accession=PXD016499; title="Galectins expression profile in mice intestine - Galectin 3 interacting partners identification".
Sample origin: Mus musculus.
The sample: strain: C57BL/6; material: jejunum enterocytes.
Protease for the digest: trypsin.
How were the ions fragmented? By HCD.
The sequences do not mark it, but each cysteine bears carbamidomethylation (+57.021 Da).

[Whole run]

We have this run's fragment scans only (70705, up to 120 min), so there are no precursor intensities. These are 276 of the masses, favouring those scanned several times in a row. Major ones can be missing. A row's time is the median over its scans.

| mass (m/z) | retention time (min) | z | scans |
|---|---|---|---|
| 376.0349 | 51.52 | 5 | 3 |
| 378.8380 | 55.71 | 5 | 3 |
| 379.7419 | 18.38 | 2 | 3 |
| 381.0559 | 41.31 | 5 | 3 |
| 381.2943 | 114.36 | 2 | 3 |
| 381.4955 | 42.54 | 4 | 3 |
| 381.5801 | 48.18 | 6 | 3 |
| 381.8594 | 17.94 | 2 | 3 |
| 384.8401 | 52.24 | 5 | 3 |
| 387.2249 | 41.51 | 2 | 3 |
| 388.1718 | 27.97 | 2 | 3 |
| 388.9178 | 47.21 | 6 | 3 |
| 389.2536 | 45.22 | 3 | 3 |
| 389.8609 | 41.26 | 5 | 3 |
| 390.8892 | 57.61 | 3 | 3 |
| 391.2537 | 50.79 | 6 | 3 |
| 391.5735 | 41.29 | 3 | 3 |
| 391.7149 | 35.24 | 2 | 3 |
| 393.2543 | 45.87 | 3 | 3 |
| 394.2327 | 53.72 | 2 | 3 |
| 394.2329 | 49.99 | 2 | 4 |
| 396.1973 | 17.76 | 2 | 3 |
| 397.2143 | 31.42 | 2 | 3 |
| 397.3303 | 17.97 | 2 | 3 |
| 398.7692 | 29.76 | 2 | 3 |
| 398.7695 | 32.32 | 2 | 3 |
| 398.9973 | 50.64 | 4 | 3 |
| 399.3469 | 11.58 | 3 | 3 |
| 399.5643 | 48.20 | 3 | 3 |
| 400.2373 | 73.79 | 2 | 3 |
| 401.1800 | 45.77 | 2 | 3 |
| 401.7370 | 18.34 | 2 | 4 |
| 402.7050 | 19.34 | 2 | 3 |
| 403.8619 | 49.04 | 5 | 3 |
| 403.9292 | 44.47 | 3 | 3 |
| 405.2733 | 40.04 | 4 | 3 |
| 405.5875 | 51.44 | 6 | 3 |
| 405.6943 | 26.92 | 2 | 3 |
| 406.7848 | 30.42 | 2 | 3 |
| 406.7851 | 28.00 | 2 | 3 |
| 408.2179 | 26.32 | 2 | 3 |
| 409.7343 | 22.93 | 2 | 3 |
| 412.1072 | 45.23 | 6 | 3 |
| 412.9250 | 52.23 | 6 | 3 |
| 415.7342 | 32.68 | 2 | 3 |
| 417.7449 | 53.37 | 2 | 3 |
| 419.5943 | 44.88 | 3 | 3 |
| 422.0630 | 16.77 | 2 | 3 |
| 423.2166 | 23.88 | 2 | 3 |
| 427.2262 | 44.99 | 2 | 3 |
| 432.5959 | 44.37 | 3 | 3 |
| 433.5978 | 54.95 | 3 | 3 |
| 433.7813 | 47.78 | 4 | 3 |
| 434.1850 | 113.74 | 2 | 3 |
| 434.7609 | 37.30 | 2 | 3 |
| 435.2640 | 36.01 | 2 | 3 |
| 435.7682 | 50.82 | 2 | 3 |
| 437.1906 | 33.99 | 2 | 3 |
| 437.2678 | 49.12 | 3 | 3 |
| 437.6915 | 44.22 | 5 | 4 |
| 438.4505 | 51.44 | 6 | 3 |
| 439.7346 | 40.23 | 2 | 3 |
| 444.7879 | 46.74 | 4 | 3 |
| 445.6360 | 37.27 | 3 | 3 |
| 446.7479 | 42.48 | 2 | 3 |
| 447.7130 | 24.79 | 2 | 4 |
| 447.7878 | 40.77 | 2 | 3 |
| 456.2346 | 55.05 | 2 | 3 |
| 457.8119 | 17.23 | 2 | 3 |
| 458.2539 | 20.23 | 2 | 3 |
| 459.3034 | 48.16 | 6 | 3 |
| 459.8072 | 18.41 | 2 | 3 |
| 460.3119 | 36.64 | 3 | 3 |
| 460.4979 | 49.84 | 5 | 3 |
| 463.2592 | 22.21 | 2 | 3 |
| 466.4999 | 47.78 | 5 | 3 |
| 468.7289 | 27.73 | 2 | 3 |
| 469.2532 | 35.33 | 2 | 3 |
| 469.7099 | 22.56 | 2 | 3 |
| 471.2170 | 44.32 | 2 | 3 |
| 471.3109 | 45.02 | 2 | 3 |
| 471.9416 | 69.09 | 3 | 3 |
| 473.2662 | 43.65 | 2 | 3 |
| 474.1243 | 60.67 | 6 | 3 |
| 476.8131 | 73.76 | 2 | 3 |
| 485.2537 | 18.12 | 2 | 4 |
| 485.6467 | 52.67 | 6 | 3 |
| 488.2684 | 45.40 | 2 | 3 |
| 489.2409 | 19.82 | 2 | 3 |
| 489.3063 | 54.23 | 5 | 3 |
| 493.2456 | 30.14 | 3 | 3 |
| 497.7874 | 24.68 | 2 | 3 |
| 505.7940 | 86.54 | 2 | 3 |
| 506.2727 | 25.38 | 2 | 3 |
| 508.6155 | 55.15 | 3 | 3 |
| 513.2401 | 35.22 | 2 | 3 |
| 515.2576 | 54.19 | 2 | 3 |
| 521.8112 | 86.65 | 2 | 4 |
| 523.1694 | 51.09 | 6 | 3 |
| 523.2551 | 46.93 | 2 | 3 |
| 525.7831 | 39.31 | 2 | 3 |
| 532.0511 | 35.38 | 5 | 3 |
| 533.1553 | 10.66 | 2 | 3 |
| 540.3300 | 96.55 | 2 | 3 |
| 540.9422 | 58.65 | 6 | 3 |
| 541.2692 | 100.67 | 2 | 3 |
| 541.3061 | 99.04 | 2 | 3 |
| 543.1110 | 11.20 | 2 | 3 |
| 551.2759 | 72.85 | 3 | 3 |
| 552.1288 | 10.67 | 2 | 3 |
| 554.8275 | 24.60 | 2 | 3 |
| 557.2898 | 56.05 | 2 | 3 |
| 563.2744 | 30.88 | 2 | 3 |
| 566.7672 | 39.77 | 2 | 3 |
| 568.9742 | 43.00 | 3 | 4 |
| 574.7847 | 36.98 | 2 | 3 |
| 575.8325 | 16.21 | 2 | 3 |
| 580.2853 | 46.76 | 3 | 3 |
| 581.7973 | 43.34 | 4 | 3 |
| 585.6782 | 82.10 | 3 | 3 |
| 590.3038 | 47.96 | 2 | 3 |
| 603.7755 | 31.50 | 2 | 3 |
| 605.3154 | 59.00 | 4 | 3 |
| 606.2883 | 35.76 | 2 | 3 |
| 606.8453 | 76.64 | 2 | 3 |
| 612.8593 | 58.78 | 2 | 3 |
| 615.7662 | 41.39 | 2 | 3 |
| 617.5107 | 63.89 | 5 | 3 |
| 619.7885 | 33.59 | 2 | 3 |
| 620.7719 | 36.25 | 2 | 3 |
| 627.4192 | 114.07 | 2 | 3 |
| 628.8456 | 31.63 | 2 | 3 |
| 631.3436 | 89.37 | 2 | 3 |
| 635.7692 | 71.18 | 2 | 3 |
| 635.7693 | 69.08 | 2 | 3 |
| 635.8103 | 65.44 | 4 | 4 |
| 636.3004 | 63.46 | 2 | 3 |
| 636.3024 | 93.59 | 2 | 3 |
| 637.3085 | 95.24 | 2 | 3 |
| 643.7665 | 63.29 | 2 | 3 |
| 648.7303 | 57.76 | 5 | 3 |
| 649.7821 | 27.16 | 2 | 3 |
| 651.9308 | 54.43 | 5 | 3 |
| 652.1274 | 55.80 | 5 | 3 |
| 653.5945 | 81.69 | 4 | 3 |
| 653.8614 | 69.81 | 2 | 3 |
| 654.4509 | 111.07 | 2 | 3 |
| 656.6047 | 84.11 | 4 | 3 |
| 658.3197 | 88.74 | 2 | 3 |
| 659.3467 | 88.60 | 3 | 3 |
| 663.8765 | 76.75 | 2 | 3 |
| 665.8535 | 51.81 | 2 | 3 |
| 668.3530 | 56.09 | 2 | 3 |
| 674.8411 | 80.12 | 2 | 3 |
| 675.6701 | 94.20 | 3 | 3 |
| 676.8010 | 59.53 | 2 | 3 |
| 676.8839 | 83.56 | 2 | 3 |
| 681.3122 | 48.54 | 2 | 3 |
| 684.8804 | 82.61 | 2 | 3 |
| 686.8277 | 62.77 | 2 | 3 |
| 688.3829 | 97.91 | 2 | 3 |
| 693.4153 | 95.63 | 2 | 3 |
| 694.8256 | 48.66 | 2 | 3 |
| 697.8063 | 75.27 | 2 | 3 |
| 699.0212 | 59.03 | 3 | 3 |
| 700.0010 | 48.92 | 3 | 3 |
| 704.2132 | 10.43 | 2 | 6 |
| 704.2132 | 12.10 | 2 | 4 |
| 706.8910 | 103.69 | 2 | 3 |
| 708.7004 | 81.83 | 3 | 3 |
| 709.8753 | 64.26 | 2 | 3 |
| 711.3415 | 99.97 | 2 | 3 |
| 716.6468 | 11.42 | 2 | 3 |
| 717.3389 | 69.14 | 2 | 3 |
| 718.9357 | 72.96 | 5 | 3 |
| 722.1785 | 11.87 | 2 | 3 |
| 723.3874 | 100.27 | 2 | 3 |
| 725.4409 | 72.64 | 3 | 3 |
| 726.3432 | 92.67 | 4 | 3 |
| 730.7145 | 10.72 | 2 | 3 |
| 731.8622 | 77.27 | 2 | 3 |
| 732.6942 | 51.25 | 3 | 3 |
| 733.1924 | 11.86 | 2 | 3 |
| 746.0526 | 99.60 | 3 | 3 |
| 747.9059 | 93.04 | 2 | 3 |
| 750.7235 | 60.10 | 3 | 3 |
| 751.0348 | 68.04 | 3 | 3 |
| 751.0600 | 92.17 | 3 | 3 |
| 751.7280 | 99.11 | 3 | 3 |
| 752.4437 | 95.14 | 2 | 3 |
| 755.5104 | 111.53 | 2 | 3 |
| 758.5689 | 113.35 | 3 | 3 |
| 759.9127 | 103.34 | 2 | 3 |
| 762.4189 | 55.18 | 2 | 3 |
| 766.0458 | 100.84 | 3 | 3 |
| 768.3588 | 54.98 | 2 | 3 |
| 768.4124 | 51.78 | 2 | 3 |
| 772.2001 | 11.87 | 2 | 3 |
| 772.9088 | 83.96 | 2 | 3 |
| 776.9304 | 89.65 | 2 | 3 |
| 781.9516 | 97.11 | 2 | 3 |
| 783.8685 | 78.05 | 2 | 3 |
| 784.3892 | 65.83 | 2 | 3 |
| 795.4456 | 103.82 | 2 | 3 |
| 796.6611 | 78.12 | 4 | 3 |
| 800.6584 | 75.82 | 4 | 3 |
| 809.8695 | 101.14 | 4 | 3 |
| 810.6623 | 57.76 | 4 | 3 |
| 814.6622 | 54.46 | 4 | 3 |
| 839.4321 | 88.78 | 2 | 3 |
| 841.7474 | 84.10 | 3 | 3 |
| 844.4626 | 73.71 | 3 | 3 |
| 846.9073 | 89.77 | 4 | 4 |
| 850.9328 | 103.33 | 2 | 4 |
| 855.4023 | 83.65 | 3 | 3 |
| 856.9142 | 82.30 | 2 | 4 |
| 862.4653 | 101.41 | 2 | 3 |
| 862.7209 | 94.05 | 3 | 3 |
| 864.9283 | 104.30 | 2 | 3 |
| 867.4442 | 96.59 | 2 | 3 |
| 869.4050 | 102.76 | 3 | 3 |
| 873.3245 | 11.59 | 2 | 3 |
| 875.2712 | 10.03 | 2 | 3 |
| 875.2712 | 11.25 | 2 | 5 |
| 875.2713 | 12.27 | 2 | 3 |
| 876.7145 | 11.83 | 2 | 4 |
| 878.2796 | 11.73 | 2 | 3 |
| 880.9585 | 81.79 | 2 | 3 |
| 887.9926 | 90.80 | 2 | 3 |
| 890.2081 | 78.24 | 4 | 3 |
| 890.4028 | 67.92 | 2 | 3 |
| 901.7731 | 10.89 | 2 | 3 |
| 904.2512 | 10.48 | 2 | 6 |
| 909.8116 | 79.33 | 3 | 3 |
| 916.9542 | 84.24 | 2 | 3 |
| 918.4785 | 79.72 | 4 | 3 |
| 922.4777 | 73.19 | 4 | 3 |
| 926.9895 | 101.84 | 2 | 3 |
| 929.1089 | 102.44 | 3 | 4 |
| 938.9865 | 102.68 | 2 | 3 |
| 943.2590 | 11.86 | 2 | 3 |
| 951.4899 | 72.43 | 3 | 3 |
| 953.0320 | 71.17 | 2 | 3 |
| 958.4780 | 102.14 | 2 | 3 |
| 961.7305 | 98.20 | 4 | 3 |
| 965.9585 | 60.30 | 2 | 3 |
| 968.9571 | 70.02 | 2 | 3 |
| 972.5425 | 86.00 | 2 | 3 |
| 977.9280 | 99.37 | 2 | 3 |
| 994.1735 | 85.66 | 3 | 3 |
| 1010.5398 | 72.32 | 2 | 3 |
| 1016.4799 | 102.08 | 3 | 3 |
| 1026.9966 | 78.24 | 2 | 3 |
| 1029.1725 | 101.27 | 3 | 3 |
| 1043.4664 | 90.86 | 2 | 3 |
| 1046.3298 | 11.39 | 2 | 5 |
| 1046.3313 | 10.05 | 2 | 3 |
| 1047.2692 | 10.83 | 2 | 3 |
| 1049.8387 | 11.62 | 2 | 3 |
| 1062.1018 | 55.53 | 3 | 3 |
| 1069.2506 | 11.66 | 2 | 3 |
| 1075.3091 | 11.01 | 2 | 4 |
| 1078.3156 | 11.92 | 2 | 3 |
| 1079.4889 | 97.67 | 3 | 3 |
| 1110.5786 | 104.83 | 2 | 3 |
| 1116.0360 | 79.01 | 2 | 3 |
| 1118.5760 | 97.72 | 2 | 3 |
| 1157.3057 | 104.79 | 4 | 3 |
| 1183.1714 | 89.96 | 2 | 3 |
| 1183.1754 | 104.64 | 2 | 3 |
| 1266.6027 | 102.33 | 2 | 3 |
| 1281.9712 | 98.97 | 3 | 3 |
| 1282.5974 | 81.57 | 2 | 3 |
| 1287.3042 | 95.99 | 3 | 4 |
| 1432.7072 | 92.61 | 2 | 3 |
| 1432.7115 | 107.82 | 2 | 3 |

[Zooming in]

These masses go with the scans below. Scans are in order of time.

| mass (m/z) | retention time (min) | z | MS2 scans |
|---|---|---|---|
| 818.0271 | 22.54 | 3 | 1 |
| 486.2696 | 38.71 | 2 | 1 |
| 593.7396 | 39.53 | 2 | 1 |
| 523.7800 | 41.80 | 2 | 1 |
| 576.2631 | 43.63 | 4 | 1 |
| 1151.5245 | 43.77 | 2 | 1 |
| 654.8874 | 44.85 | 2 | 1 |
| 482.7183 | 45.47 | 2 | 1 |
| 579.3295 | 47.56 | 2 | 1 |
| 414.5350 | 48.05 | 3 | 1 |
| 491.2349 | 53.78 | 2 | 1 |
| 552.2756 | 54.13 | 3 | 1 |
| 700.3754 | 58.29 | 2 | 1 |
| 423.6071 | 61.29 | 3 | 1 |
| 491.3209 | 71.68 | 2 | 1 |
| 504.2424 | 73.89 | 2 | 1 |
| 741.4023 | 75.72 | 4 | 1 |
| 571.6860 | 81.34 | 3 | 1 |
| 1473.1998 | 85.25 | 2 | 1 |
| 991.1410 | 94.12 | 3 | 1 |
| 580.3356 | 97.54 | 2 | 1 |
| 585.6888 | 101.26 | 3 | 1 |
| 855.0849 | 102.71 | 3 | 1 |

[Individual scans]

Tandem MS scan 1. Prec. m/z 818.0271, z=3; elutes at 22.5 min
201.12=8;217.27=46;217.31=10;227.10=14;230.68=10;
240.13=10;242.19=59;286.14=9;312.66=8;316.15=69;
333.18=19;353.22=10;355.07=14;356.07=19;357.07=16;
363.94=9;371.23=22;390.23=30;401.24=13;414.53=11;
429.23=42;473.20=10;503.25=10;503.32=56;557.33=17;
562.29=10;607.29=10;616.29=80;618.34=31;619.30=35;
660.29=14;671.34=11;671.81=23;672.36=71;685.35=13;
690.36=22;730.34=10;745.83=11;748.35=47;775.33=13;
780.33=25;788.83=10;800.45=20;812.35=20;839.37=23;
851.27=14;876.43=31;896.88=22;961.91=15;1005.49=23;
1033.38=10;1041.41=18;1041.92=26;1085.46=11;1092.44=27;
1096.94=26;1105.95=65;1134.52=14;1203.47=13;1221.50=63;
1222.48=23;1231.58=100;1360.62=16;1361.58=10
ID: LKECEDTSEEPEEKEGTQGEK
Reliability: secure, 99%
Identified fragments: 1231.58: y11; 616.29: y11++; 316.15: y3-NH3; 1105.95: y19++; 1221.50: b10; 242.19: b2; 748.35: y7; 619.30: y6; 876.43: y8; 1092.44: b9; 1041.92: y18++ iso1; 1096.94: y19-H2O++; 780.33: y14-NH3++; 839.37: y15++; 1005.49: y9; 671.81: y12-H2O++; 371.23: b3; 896.88: y16++; 812.35: precursor-NH3+++; 333.18: y3; 1041.41: y18++; 1360.62: y12; 1134.52: y10; 227.10: internal EP; 775.33: b6; 1203.47: b10-H2O; 353.22: b3-H2O; 788.83: b13++; 473.20: b8-H2O++; 607.29: y11-H2O++; 562.29: y5; 503.25: y9++; 730.34: y7-H2O

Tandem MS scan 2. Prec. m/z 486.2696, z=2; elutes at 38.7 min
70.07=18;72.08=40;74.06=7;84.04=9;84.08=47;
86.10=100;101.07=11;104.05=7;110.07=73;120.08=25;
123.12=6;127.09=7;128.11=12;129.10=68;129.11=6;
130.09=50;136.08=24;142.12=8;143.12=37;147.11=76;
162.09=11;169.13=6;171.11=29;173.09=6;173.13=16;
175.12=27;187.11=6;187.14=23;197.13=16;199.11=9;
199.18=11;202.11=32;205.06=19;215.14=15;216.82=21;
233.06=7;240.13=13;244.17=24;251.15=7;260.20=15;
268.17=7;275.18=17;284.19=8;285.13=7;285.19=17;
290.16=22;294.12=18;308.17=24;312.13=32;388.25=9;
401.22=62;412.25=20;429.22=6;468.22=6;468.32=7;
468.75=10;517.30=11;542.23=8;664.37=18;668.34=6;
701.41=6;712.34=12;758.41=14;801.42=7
ID: GLHFEGALK
Reliability: secure, 99%
Identified fragments: 86.10: L/I immonium; 147.11: y1; 110.07: H immonium; 129.10: y1-H2O; 401.22: y7++; 130.09: y1-NH3; 84.08: K-NH3 immonium; 143.12: a2; 171.11: b2; 120.08: F immonium; 308.17: b3; 290.16: b3-H2O; 664.37: y6; 260.20: y2; 712.34: b7; 517.30: y5; 388.25: y4; 84.04: E-H2O immonium; 251.15: internal LH; 285.13: internal HF; 801.42: y7

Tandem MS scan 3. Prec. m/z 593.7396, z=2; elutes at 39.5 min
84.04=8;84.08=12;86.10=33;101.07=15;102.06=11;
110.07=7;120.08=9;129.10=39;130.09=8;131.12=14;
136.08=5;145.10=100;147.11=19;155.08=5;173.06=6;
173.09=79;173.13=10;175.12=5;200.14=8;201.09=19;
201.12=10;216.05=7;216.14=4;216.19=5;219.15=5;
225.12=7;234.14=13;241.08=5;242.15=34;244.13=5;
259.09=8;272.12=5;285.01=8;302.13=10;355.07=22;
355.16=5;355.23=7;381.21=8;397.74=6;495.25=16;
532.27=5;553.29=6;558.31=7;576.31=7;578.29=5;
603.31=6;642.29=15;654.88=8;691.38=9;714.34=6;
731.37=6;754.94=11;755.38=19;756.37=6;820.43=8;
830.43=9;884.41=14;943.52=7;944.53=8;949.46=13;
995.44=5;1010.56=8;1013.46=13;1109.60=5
ID: unidentified
Part of the spectrum fits: LQLVQAGQAEK (2+), giving 147.11: y1; 242.15: b2; 355.23: b3; 603.31: y6; 731.37: y7; 830.43: y8; 943.52: y9

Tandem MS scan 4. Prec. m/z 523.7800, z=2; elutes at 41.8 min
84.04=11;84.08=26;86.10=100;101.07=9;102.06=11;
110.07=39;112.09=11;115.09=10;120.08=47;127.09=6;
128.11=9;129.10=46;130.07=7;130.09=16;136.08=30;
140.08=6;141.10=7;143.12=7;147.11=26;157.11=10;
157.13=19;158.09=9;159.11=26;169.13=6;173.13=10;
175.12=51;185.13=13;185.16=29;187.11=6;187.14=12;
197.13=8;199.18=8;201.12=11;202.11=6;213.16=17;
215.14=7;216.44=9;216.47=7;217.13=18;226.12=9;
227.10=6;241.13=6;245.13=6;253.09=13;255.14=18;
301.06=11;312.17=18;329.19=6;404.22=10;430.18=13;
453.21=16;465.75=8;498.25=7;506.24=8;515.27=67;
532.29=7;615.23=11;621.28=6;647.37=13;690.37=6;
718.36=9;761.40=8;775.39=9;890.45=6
ID: REFVWGPR
Reliability: secure, 99%
Identified fragments: 515.27: y4; 175.12: y1; 120.08: F immonium; 312.17: y3-NH3; 255.14: y2-NH3; 112.09: R-NH3 immonium; 84.04: E-H2O immonium; 102.06: E immonium; 157.11: y1-H2O; 158.09: y1-NH3; 718.36: b5; 775.39: b6; 761.40: y6; 532.29: b4; 690.37: a5; 890.45: y7; 329.19: y3

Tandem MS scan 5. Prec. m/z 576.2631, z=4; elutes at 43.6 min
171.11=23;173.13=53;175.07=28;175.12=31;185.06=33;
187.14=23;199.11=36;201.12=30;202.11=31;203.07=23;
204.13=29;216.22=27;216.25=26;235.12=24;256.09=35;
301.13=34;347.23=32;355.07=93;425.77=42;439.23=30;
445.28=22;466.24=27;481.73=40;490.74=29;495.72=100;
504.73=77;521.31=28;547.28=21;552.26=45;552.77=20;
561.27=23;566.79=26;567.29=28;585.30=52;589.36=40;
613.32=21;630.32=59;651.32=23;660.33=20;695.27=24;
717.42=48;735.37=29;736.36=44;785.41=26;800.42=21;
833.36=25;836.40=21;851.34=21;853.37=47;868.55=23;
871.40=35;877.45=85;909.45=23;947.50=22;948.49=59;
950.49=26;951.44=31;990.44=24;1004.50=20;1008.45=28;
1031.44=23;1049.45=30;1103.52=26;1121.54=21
ID: unassigned

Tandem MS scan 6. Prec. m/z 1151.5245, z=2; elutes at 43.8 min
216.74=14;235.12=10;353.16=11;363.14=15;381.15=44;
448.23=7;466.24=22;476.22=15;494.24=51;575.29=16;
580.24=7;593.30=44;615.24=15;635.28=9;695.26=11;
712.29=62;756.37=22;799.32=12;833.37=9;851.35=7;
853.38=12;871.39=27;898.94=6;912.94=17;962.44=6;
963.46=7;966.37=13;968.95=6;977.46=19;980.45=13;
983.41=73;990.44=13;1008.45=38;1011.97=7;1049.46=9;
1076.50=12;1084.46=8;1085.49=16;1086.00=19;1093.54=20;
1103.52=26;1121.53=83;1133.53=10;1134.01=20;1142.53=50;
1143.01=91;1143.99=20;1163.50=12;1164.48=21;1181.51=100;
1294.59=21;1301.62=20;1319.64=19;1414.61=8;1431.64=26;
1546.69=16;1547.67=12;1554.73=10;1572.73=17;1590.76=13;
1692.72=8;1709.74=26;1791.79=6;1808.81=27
ID: EGGHIVYDHLPTPSSPHESEN
Reliability: secure, 99%
Identified fragments: 1181.51: y11; 1143.01: precursor-NH3++; 1121.53: b10; 983.41: y9; 712.29: y6; 494.24: b5; 381.15: b4; 593.30: b6; 1008.45: b9; 871.39: b8; 1808.81: y16; 1431.64: y13; 1709.74: y15; 1103.52: b10-H2O; 466.24: a5; 756.37: b7; 1164.48: y11-NH3; 1294.59: y12; 1093.54: a10; 1301.62: b12-H2O; 977.46: b18++; 1319.64: b12; 1572.73: b15-H2O; 912.94: b17++; 575.29: b6-H2O; 1085.49: b20++; 1546.69: y14; 363.14: b4-H2O; 615.24: y5; 476.22: b5-H2O; 990.44: b9-H2O; 980.45: a9; 966.37: y9-NH3; 1590.76: b15; 799.32: y7; 1163.50: y11-H2O; 853.38: b8-H2O; 353.16: a4; 695.26: y6-NH3; 235.12: internal PH; 635.28: internal PSSPHE; 1084.46: y10; 1414.61: y13-NH3; 1692.72: y15-NH3; 580.24: internal PHESE; 1011.97: b19-H2O++; 1791.79: y16-NH3

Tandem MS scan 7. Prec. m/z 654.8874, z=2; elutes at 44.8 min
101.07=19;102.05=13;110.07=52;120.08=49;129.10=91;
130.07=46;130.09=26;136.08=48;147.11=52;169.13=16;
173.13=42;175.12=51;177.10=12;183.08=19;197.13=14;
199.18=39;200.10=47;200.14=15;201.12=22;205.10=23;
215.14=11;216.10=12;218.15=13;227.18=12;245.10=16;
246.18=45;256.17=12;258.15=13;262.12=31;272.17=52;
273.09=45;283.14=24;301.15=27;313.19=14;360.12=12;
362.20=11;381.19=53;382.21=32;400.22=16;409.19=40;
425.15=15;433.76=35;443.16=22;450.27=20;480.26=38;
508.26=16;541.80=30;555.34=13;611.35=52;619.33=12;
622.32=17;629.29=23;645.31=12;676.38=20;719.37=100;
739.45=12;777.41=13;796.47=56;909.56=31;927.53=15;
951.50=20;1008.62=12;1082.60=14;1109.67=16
ID: AQTVIGKPIEPR
Reliability: secure, 99%
Identified fragments: 796.47: y7; 272.17: y2; 611.35: y5; 175.12: y1; 200.10: b2; 382.21: b4-H2O; 909.56: y8; 301.15: b3; 283.14: b3-H2O; 101.07: Q immonium; 183.08: b2-NH3; 400.22: b4; 1109.67: y10; 102.05: E immonium; 555.34: y10++; 1008.62: y9; 739.45: y6

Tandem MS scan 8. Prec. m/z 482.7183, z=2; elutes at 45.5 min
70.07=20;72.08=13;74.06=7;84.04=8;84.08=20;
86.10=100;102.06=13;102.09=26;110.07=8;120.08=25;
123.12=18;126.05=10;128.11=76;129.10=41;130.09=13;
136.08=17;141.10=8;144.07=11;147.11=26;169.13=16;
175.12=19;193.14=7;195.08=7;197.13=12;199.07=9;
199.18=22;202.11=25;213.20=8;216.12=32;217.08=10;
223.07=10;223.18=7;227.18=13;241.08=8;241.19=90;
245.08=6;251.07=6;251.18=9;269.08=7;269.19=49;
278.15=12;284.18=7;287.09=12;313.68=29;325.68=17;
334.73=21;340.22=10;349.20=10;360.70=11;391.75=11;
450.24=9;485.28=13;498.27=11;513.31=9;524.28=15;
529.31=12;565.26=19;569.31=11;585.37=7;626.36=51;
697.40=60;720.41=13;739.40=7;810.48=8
ID: no peptide assigned

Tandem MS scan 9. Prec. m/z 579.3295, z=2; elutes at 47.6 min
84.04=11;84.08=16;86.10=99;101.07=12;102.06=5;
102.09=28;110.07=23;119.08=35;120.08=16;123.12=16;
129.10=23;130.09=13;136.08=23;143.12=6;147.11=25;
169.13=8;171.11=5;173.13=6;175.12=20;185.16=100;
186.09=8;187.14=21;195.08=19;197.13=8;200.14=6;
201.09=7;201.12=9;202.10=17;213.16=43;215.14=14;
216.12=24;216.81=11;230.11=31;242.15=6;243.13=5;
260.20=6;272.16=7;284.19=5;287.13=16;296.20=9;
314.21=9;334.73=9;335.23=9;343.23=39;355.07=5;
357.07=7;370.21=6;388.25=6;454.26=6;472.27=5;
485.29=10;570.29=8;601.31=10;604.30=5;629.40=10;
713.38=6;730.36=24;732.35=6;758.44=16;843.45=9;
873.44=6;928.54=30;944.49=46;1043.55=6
ID: TQGLELQQIK
Reliability: probable, 95%
Identified fragments: 86.10: L/I immonium; 230.11: b2; 928.54: y8; 147.11: y1; 129.10: y1-H2O; 84.08: K-NH3 immonium; 287.13: b3; 758.44: y6; 130.09: y1-NH3; 101.07: Q immonium; 84.04: E-H2O immonium; 629.40: y5; 260.20: y2; 370.21: internal LQQ; 388.25: y3; 102.06: E immonium
Likely co-fragmented peptide: IVTLEEEPVK (2+), giving 213.16: b2; 314.21: b3; 343.23: y3; 472.27: y4; 601.31: y5; 730.36: y6; 843.45: y7; 944.49: y8; 1043.55: y9

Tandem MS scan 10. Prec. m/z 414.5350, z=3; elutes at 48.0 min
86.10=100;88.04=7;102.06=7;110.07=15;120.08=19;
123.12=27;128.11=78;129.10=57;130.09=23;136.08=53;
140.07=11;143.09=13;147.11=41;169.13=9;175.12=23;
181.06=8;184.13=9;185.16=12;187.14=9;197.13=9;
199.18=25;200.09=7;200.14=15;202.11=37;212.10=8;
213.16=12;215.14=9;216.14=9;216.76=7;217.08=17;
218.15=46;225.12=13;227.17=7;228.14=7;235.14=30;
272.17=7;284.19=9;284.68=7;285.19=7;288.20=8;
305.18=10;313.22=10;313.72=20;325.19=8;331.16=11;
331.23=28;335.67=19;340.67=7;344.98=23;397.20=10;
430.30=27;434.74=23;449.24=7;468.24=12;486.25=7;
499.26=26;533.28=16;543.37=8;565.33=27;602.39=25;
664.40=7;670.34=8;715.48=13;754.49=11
ID: DEEYRNFLR
Reliability: probable, 95%
Identified fragments: 86.10: L/I immonium; 136.08: Y immonium; 499.26: y7++; 175.12: y1; 434.74: y6++; 120.08: F immonium; 217.08: a2; 288.20: y2; 102.06: E immonium; 88.04: a1

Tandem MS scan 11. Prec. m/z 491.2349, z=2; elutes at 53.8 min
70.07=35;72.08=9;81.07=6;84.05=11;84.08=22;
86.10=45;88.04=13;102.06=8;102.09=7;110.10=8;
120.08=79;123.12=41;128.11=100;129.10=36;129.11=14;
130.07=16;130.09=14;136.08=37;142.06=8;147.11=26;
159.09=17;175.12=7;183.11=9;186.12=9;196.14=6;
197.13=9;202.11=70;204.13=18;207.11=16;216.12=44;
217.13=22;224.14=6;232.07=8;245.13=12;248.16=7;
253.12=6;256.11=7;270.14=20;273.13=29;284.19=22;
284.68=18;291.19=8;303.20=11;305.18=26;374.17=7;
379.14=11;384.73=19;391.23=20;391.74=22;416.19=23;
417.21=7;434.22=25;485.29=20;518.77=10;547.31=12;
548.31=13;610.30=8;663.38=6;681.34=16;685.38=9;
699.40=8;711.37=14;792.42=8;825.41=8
ID: NWACFVGK
Reliability: secure, 99%
Identified fragments: 120.08: F immonium; 129.10: y1-H2O; 273.13: a2; 147.11: y1; 84.08: K-NH3 immonium; 204.13: y2; 159.09: W immonium; 681.34: y6; 130.09: y1-NH3; 303.20: y3; 186.12: y2-H2O; 72.08: V immonium; 610.30: y5

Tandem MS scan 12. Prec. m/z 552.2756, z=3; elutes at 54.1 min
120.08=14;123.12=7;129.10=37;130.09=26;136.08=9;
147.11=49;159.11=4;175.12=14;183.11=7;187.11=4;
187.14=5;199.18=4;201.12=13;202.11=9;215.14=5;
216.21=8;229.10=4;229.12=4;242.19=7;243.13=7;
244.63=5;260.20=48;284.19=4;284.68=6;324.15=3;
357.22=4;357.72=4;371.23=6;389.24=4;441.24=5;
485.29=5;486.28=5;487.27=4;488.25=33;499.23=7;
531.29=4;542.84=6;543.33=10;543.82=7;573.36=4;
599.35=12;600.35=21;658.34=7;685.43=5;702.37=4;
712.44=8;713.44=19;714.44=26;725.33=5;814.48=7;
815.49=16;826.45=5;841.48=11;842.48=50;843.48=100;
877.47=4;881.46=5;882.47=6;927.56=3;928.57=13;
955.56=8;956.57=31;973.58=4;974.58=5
ID: M[Oxidation]THLPELDTLPSER
Reliability: probable, 90%
Identified fragments: 488.25: y4; 175.12: y1; 499.23: b4; 244.63: y4++; 725.33: b6; 702.37: y6

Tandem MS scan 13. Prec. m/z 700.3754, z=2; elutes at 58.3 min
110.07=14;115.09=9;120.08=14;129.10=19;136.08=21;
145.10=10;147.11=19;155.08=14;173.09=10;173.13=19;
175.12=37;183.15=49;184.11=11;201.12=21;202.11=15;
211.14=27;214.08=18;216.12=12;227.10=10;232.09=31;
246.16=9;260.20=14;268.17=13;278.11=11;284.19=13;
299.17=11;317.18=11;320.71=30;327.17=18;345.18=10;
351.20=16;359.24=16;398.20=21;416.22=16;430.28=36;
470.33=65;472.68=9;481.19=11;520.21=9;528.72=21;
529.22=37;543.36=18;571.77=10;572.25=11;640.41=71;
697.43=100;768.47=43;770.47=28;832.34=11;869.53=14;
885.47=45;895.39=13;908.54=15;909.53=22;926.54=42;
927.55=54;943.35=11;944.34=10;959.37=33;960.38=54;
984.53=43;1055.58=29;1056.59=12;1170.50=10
ID: SGSLAVDNADPILK
Reliability: secure, 99%
Identified fragments: 470.33: y4; 885.47: y8; 984.53: y9; 232.09: b3; 1055.58: y10; 398.20: b5-H2O; 147.11: y1; 129.10: y1-H2O; 327.17: b4-H2O; 214.08: b3-H2O; 416.22: b5; 260.20: y2; 317.18: a4; 345.18: b4
Likely co-fragmented peptide: ISM[Oxidation]SHEEEPLGTAGPLALAR (3+), giving 175.12: y1; 201.12: b2; 246.16: y2; 359.24: y3; 430.28: y4; 543.36: y5; 572.25: b5; 640.41: y6; 697.43: y7; 768.47: y8; 869.53: y9; 926.54: y10

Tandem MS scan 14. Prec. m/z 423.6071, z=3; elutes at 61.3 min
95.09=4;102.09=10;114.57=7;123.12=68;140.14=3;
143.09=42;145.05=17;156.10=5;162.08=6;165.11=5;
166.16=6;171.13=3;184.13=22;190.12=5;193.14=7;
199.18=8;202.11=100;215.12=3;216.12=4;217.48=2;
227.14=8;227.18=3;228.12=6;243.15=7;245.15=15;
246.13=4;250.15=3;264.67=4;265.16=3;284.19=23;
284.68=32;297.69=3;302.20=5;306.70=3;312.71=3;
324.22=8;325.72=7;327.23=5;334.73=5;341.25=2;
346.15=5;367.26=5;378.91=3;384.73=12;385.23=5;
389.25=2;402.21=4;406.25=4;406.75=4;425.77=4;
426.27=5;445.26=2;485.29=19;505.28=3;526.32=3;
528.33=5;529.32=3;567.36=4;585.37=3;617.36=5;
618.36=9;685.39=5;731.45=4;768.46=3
ID: not identified

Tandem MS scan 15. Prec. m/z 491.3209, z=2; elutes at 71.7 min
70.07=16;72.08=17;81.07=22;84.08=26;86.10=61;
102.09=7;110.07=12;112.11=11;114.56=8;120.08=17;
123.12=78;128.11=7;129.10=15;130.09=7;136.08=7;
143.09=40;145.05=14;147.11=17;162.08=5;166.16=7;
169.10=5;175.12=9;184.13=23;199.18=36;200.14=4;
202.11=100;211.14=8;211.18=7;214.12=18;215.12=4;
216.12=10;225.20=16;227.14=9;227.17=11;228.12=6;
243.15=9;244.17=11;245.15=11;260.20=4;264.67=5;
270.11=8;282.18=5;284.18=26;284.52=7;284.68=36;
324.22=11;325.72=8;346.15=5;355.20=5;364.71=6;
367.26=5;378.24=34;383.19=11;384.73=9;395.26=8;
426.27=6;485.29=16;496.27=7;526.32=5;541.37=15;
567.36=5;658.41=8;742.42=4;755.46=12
ID: LLPGDIILK
Reliability: secure, 99%
Identified fragments: 86.10: L/I immonium; 199.18: a2; 378.24: y7++; 84.08: K-NH3 immonium; 147.11: y1; 70.07: P immonium; 129.10: y1-H2O; 755.46: y7; 383.19: internal LPGD; 227.17: b2; 270.11: internal PGD; 658.41: y6; 130.09: y1-NH3; 496.27: b5; 260.20: y2

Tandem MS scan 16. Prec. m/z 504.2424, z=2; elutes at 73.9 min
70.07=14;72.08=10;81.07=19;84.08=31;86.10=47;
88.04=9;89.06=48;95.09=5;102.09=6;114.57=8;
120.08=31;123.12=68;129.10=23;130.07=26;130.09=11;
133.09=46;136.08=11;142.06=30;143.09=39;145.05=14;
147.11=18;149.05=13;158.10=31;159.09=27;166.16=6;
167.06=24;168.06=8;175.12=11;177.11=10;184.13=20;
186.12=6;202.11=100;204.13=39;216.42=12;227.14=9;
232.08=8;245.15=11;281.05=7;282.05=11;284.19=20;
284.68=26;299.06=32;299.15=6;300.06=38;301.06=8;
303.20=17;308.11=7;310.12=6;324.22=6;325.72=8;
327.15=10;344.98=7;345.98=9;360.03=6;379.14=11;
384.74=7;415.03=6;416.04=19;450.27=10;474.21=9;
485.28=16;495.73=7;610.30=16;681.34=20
Compared with scan 11, the neutral mass is about 26.01 Da heavier. Shared peaks include that scan's y1, y2, y3, y5 and y6.
ID: [Delta:H(2)C(2)]-NWACFVGK
Reliability: probable, 85%
Lower-ranked matches: other, outside chance, 15%
Identified fragments: 204.13: y2; 120.08: F immonium; 84.08: K-NH3 immonium; 159.09: W immonium; 129.10: y1-H2O; 681.34: y6; 147.11: y1; 303.20: y3; 610.30: y5; 130.09: y1-NH3; 72.08: V immonium; 327.15: b2; 450.27: y4; 495.73: precursor-NH3++; 310.12: b2-NH3; 186.12: y2-H2O; 299.15: a2

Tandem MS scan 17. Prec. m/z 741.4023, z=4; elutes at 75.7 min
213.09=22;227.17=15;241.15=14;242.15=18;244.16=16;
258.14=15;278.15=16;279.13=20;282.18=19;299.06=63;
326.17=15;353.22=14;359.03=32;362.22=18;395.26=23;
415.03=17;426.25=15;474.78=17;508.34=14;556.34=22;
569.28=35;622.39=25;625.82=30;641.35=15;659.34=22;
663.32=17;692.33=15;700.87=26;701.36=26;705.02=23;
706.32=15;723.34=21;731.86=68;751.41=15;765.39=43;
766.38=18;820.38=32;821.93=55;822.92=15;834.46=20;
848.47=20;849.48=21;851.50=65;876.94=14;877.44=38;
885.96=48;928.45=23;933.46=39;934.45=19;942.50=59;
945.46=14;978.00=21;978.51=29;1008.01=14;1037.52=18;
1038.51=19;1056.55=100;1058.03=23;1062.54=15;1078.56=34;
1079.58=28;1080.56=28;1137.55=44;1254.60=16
ID: IPALLNTQPMLQLEYTATDRHPQALK
Reliability: probable, 90%
Identified fragments: 1056.55: y18++; 851.50: b8; 942.50: y16++; 821.93: y14++; 885.96: y15++; 765.39: y13++; 877.44: y15-NH3++; 1079.58: b10; 701.36: y12++ iso1; 700.87: y12++; 622.39: b6; 395.26: b4; 556.34: y5; 834.46: b8-NH3; 282.18: b3; 508.34: b5; 876.94: y15-H2O++; 1008.01: y17++

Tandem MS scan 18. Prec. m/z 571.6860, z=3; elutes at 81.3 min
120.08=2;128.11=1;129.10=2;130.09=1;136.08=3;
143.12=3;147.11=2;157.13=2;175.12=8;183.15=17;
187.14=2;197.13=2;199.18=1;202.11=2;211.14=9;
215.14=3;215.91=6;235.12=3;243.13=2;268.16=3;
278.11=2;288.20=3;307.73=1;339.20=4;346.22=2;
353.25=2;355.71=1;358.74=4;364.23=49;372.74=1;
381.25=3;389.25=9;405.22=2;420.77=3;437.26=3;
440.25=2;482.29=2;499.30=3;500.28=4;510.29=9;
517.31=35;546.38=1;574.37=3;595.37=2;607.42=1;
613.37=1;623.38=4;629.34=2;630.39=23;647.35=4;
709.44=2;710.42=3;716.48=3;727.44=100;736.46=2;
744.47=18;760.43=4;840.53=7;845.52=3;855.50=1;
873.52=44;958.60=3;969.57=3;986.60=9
ID: LLHPLGIELPLQTLR
Reliability: secure, 99%
Identified fragments: 727.44: y6; 364.23: b3; 873.52: b8; 517.31: y4; 630.39: y5; 744.47: b7; 183.15: internal PL-CO; 986.60: b9; 211.14: internal PL; 510.29: internal PLGIE; 389.25: y3; 175.12: y1; 840.53: y7; 623.38: internal PLGIEL; 339.20: internal PLQ; 500.28: y4-NH3; 716.48: a7; 381.25: internal PLGI; 845.52: a8; 969.57: y8; 215.14: internal TL; 499.30: y4-H2O; 437.26: b8++; 574.37: b5; 710.42: y6-NH3; 288.20: y2; 958.60: a9; 235.12: internal HP; 420.77: y7++; 268.16: internal PLG; 709.44: y6-H2O; 197.13: internal TL-H2O; 187.14: internal TL-CO; 243.13: internal IE; 346.22: b3-H2O; 405.22: internal HPLG; 855.50: b8-H2O; 199.18: a2; 355.71: y6-NH3++; 372.74: b7++; 546.38: a5; 613.37: y5-NH3

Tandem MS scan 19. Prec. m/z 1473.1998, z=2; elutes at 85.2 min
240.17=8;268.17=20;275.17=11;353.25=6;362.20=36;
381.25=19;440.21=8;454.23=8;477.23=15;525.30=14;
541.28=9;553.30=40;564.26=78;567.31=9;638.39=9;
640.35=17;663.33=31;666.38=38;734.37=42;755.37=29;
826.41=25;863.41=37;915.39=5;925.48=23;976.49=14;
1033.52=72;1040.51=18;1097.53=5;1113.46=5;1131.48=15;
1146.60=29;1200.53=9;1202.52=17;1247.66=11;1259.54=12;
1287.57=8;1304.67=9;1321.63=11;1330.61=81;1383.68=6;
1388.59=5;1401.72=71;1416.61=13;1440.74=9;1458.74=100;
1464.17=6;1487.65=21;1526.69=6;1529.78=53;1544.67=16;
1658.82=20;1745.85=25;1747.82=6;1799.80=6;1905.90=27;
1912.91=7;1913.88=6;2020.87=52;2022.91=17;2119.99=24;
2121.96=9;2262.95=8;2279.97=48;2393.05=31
ID: VGEPGILCVDCSEAGPGTLGLEAVSDSGAK
Reliability: secure, 99%
Identified fragments: 1458.74: y16; 564.26: y6; 1033.52: y11; 1401.72: y15; 1529.78: y17; 734.37: y8; 553.30: b6; 666.38: b7; 863.41: y9; 362.20: y4; 663.33: y7; 1146.60: y12; 1905.90: y20; 826.41: b8; 1745.85: y19; 2119.99: y22; 925.48: b9; 1487.65: b14; 268.17: internal PGI; 1658.82: y18; 381.25: internal PGIL; 1040.51: b10; 640.35: internal PGILCV; 1544.67: b15; 477.23: y5; 976.49: y10; 525.30: a6; 1416.61: b13; 275.17: y3; 1321.63: y27-H2O++; 1200.53: b11; 541.28: internal PGILC; 1304.67: y14; 1440.74: y16-H2O; 638.39: a7; 440.21: b5; 1287.57: b12; 1799.80: b18

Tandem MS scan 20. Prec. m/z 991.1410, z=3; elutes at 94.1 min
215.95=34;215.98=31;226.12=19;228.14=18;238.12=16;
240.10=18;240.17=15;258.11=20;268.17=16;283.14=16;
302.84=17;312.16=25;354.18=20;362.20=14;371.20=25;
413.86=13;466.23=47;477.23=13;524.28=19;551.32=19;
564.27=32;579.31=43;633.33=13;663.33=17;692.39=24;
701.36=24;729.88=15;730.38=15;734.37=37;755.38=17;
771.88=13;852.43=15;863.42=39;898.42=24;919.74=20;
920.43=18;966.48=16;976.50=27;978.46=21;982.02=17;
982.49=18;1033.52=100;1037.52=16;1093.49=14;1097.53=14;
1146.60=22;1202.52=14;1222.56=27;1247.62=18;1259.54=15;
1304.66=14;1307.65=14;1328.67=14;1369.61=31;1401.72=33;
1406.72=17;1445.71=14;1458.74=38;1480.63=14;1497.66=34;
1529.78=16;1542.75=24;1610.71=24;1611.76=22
Against scan 19, the neutral mass is about 26.02 Da heavier. Recurring here: that scan's y9, y10, y11, y12, y14, y15, y16 and y17. Moved by the same mass: scan 19's b5 to 466.23, b6 to 579.31, b7 to 692.39, b8 to 852.43.
ID: [Delta:H(2)C(2)]-VGEPGILCVDCSEAGPGTLGLEAVSDSGAK
Reliability: probable, 85%
Lower-ranked matches: other, outside chance, 15%
Identified fragments: 1033.52: y11; 466.23: b5; 579.31: b6; 863.42: y9; 1458.74: y16; 734.37: y8; 1401.72: y15; 564.27: y6; 976.50: y10; 371.20: internal GLEA; 312.16: b3; 701.36: y15++; 692.39: b7; 1146.60: y12; 258.11: internal EAG; 226.12: internal AGP; 551.32: a6; 240.10: internal EAG-H2O; 663.33: y7; 1529.78: y17; 283.14: internal AGPG; 268.17: internal PGI; 852.43: b8; 730.38: y16++ iso1; 729.88: y16++; 1304.66: y14; 362.20: y4; 477.23: y5

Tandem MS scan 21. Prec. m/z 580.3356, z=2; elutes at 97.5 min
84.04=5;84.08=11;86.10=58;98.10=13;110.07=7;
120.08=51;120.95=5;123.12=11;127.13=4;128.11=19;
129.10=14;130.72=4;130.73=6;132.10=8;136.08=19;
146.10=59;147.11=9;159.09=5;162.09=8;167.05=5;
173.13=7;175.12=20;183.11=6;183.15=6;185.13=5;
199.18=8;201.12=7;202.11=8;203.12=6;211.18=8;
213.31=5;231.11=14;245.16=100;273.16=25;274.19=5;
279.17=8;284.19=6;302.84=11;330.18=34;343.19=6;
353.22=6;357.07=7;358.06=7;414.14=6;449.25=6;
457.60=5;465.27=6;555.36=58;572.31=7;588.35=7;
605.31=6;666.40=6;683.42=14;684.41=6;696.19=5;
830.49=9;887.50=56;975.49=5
ID: [Delta:H(2)C(2)]-VFGFQPLAVR
Reliability: favoured, 80%
Lower-ranked matches: other, outside chance, 20%
Identified fragments: 245.16: a2; 86.10: L/I immonium; 555.36: y5; 887.50: y8; 120.08: F immonium; 330.18: b3; 273.16: b2; 175.12: y1; 683.42: y6; 98.10: a1; 830.49: y7; 666.40: y6-NH3; 605.31: b5; 274.19: y2; 185.13: internal LA; 84.04: Q-NH3 immonium

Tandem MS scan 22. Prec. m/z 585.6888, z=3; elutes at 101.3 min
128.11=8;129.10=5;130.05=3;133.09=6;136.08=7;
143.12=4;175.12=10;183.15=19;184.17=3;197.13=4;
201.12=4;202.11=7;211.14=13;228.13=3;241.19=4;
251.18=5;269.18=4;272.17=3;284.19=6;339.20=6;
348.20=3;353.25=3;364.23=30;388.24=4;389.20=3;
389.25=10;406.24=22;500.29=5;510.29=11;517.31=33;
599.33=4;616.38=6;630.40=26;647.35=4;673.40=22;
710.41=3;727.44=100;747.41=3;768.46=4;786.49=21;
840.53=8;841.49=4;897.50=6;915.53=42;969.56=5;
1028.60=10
Against scan 18, this peptide measures about 42.01 Da heavier. The peaks in common include that scan's y1, y3, y4, y5, y6 and y7. Moved by the same mass: that scan's b3 to 406.24, b5 to 616.38, b7 to 786.49, b8 to 915.53, b9 to 1028.60.
ID: [Acetyl]-LLHPLGIELPLQTLR
Reliability: favoured, 80%
Lower-ranked matches: other, outside chance, 20%
Identified fragments: 727.44: y6; 915.53: b8; 517.31: y4; 364.23: y6++; 630.40: y5; 406.24: b3; 673.40: b6; 786.49: b7; 183.15: internal PL-CO; 211.14: internal PL; 510.29: internal PLGIE; 175.12: y1; 1028.60: b9; 389.25: y3; 840.53: y7; 128.11: a1; 339.20: internal PLQ; 616.38: b5; 500.29: y4-NH3; 251.18: b2-H2O; 269.18: b2; 241.19: a2; 388.24: b3-H2O

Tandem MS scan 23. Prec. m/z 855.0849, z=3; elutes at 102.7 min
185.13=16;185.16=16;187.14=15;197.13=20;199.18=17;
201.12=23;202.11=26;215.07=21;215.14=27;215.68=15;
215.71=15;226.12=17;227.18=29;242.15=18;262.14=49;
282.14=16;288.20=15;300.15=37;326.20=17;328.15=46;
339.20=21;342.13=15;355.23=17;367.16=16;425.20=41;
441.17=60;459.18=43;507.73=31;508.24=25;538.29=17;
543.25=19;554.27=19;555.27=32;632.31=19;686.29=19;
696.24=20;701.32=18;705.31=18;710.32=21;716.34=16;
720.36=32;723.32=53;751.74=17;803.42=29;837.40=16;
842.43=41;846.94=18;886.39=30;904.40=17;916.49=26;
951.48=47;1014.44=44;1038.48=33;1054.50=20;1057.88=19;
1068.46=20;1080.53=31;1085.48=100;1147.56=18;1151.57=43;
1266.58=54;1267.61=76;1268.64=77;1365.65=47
ID: [Acetyl]-VHTVEDYQAIVDAEWNILYDK
Reliability: favoured, 70%
Lower-ranked matches: other, outside chance, 30%
Identified fragments: 1085.48: b9; 1266.58: y10; 723.32: b6; 262.14: y2; 951.48: y7; 1365.65: y11; 1014.44: b8; 1151.57: y9; 425.20: y3; 507.73: b8++; 1080.53: y8; 886.39: b7; 1068.46: b9-NH3; 543.25: b9++; 705.31: b6-H2O; 538.29: y4

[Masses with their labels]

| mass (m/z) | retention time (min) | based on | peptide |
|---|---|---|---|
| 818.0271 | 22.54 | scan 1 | LKECEDTSEEPEEKEGTQGEK |
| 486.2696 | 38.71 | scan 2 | GLHFEGALK |
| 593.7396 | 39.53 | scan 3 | unassigned |
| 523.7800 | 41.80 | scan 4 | REFVWGPR |
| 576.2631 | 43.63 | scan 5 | unassigned |
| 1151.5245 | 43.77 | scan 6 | EGGHIVYDHLPTPSSPHESEN |
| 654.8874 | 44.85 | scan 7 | AQTVIGKPIEPR |
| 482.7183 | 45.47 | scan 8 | unassigned |
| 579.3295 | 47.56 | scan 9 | TQGLELQQIK |
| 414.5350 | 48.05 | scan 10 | DEEYRNFLR |
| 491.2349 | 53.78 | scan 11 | NWACFVGK |
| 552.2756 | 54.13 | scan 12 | M[Oxidation]THLPELDTLPSER |
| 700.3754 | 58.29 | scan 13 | SGSLAVDNADPILK |
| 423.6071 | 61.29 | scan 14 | unassigned |
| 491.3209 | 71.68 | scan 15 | LLPGDIILK |
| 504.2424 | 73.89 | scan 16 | [Delta:H(2)C(2)]-NWACFVGK |
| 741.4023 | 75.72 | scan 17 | IPALLNTQPMLQLEYTATDRHPQALK |
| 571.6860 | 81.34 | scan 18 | LLHPLGIELPLQTLR |
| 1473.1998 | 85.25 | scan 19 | VGEPGILCVDCSEAGPGTLGLEAVSDSGAK |
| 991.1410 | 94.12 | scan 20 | [Delta:H(2)C(2)]-VGEPGILCVDCSEAGPGTLGLEAVSDSGAK |
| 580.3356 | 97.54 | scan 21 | [Delta:H(2)C(2)]-VFGFQPLAVR (uncertain) |
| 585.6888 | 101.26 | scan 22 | [Acetyl]-LLHPLGIELPLQTLR (uncertain) |
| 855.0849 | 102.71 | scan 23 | [Acetyl]-VHTVEDYQAIVDAEWNILYDK (uncertain) |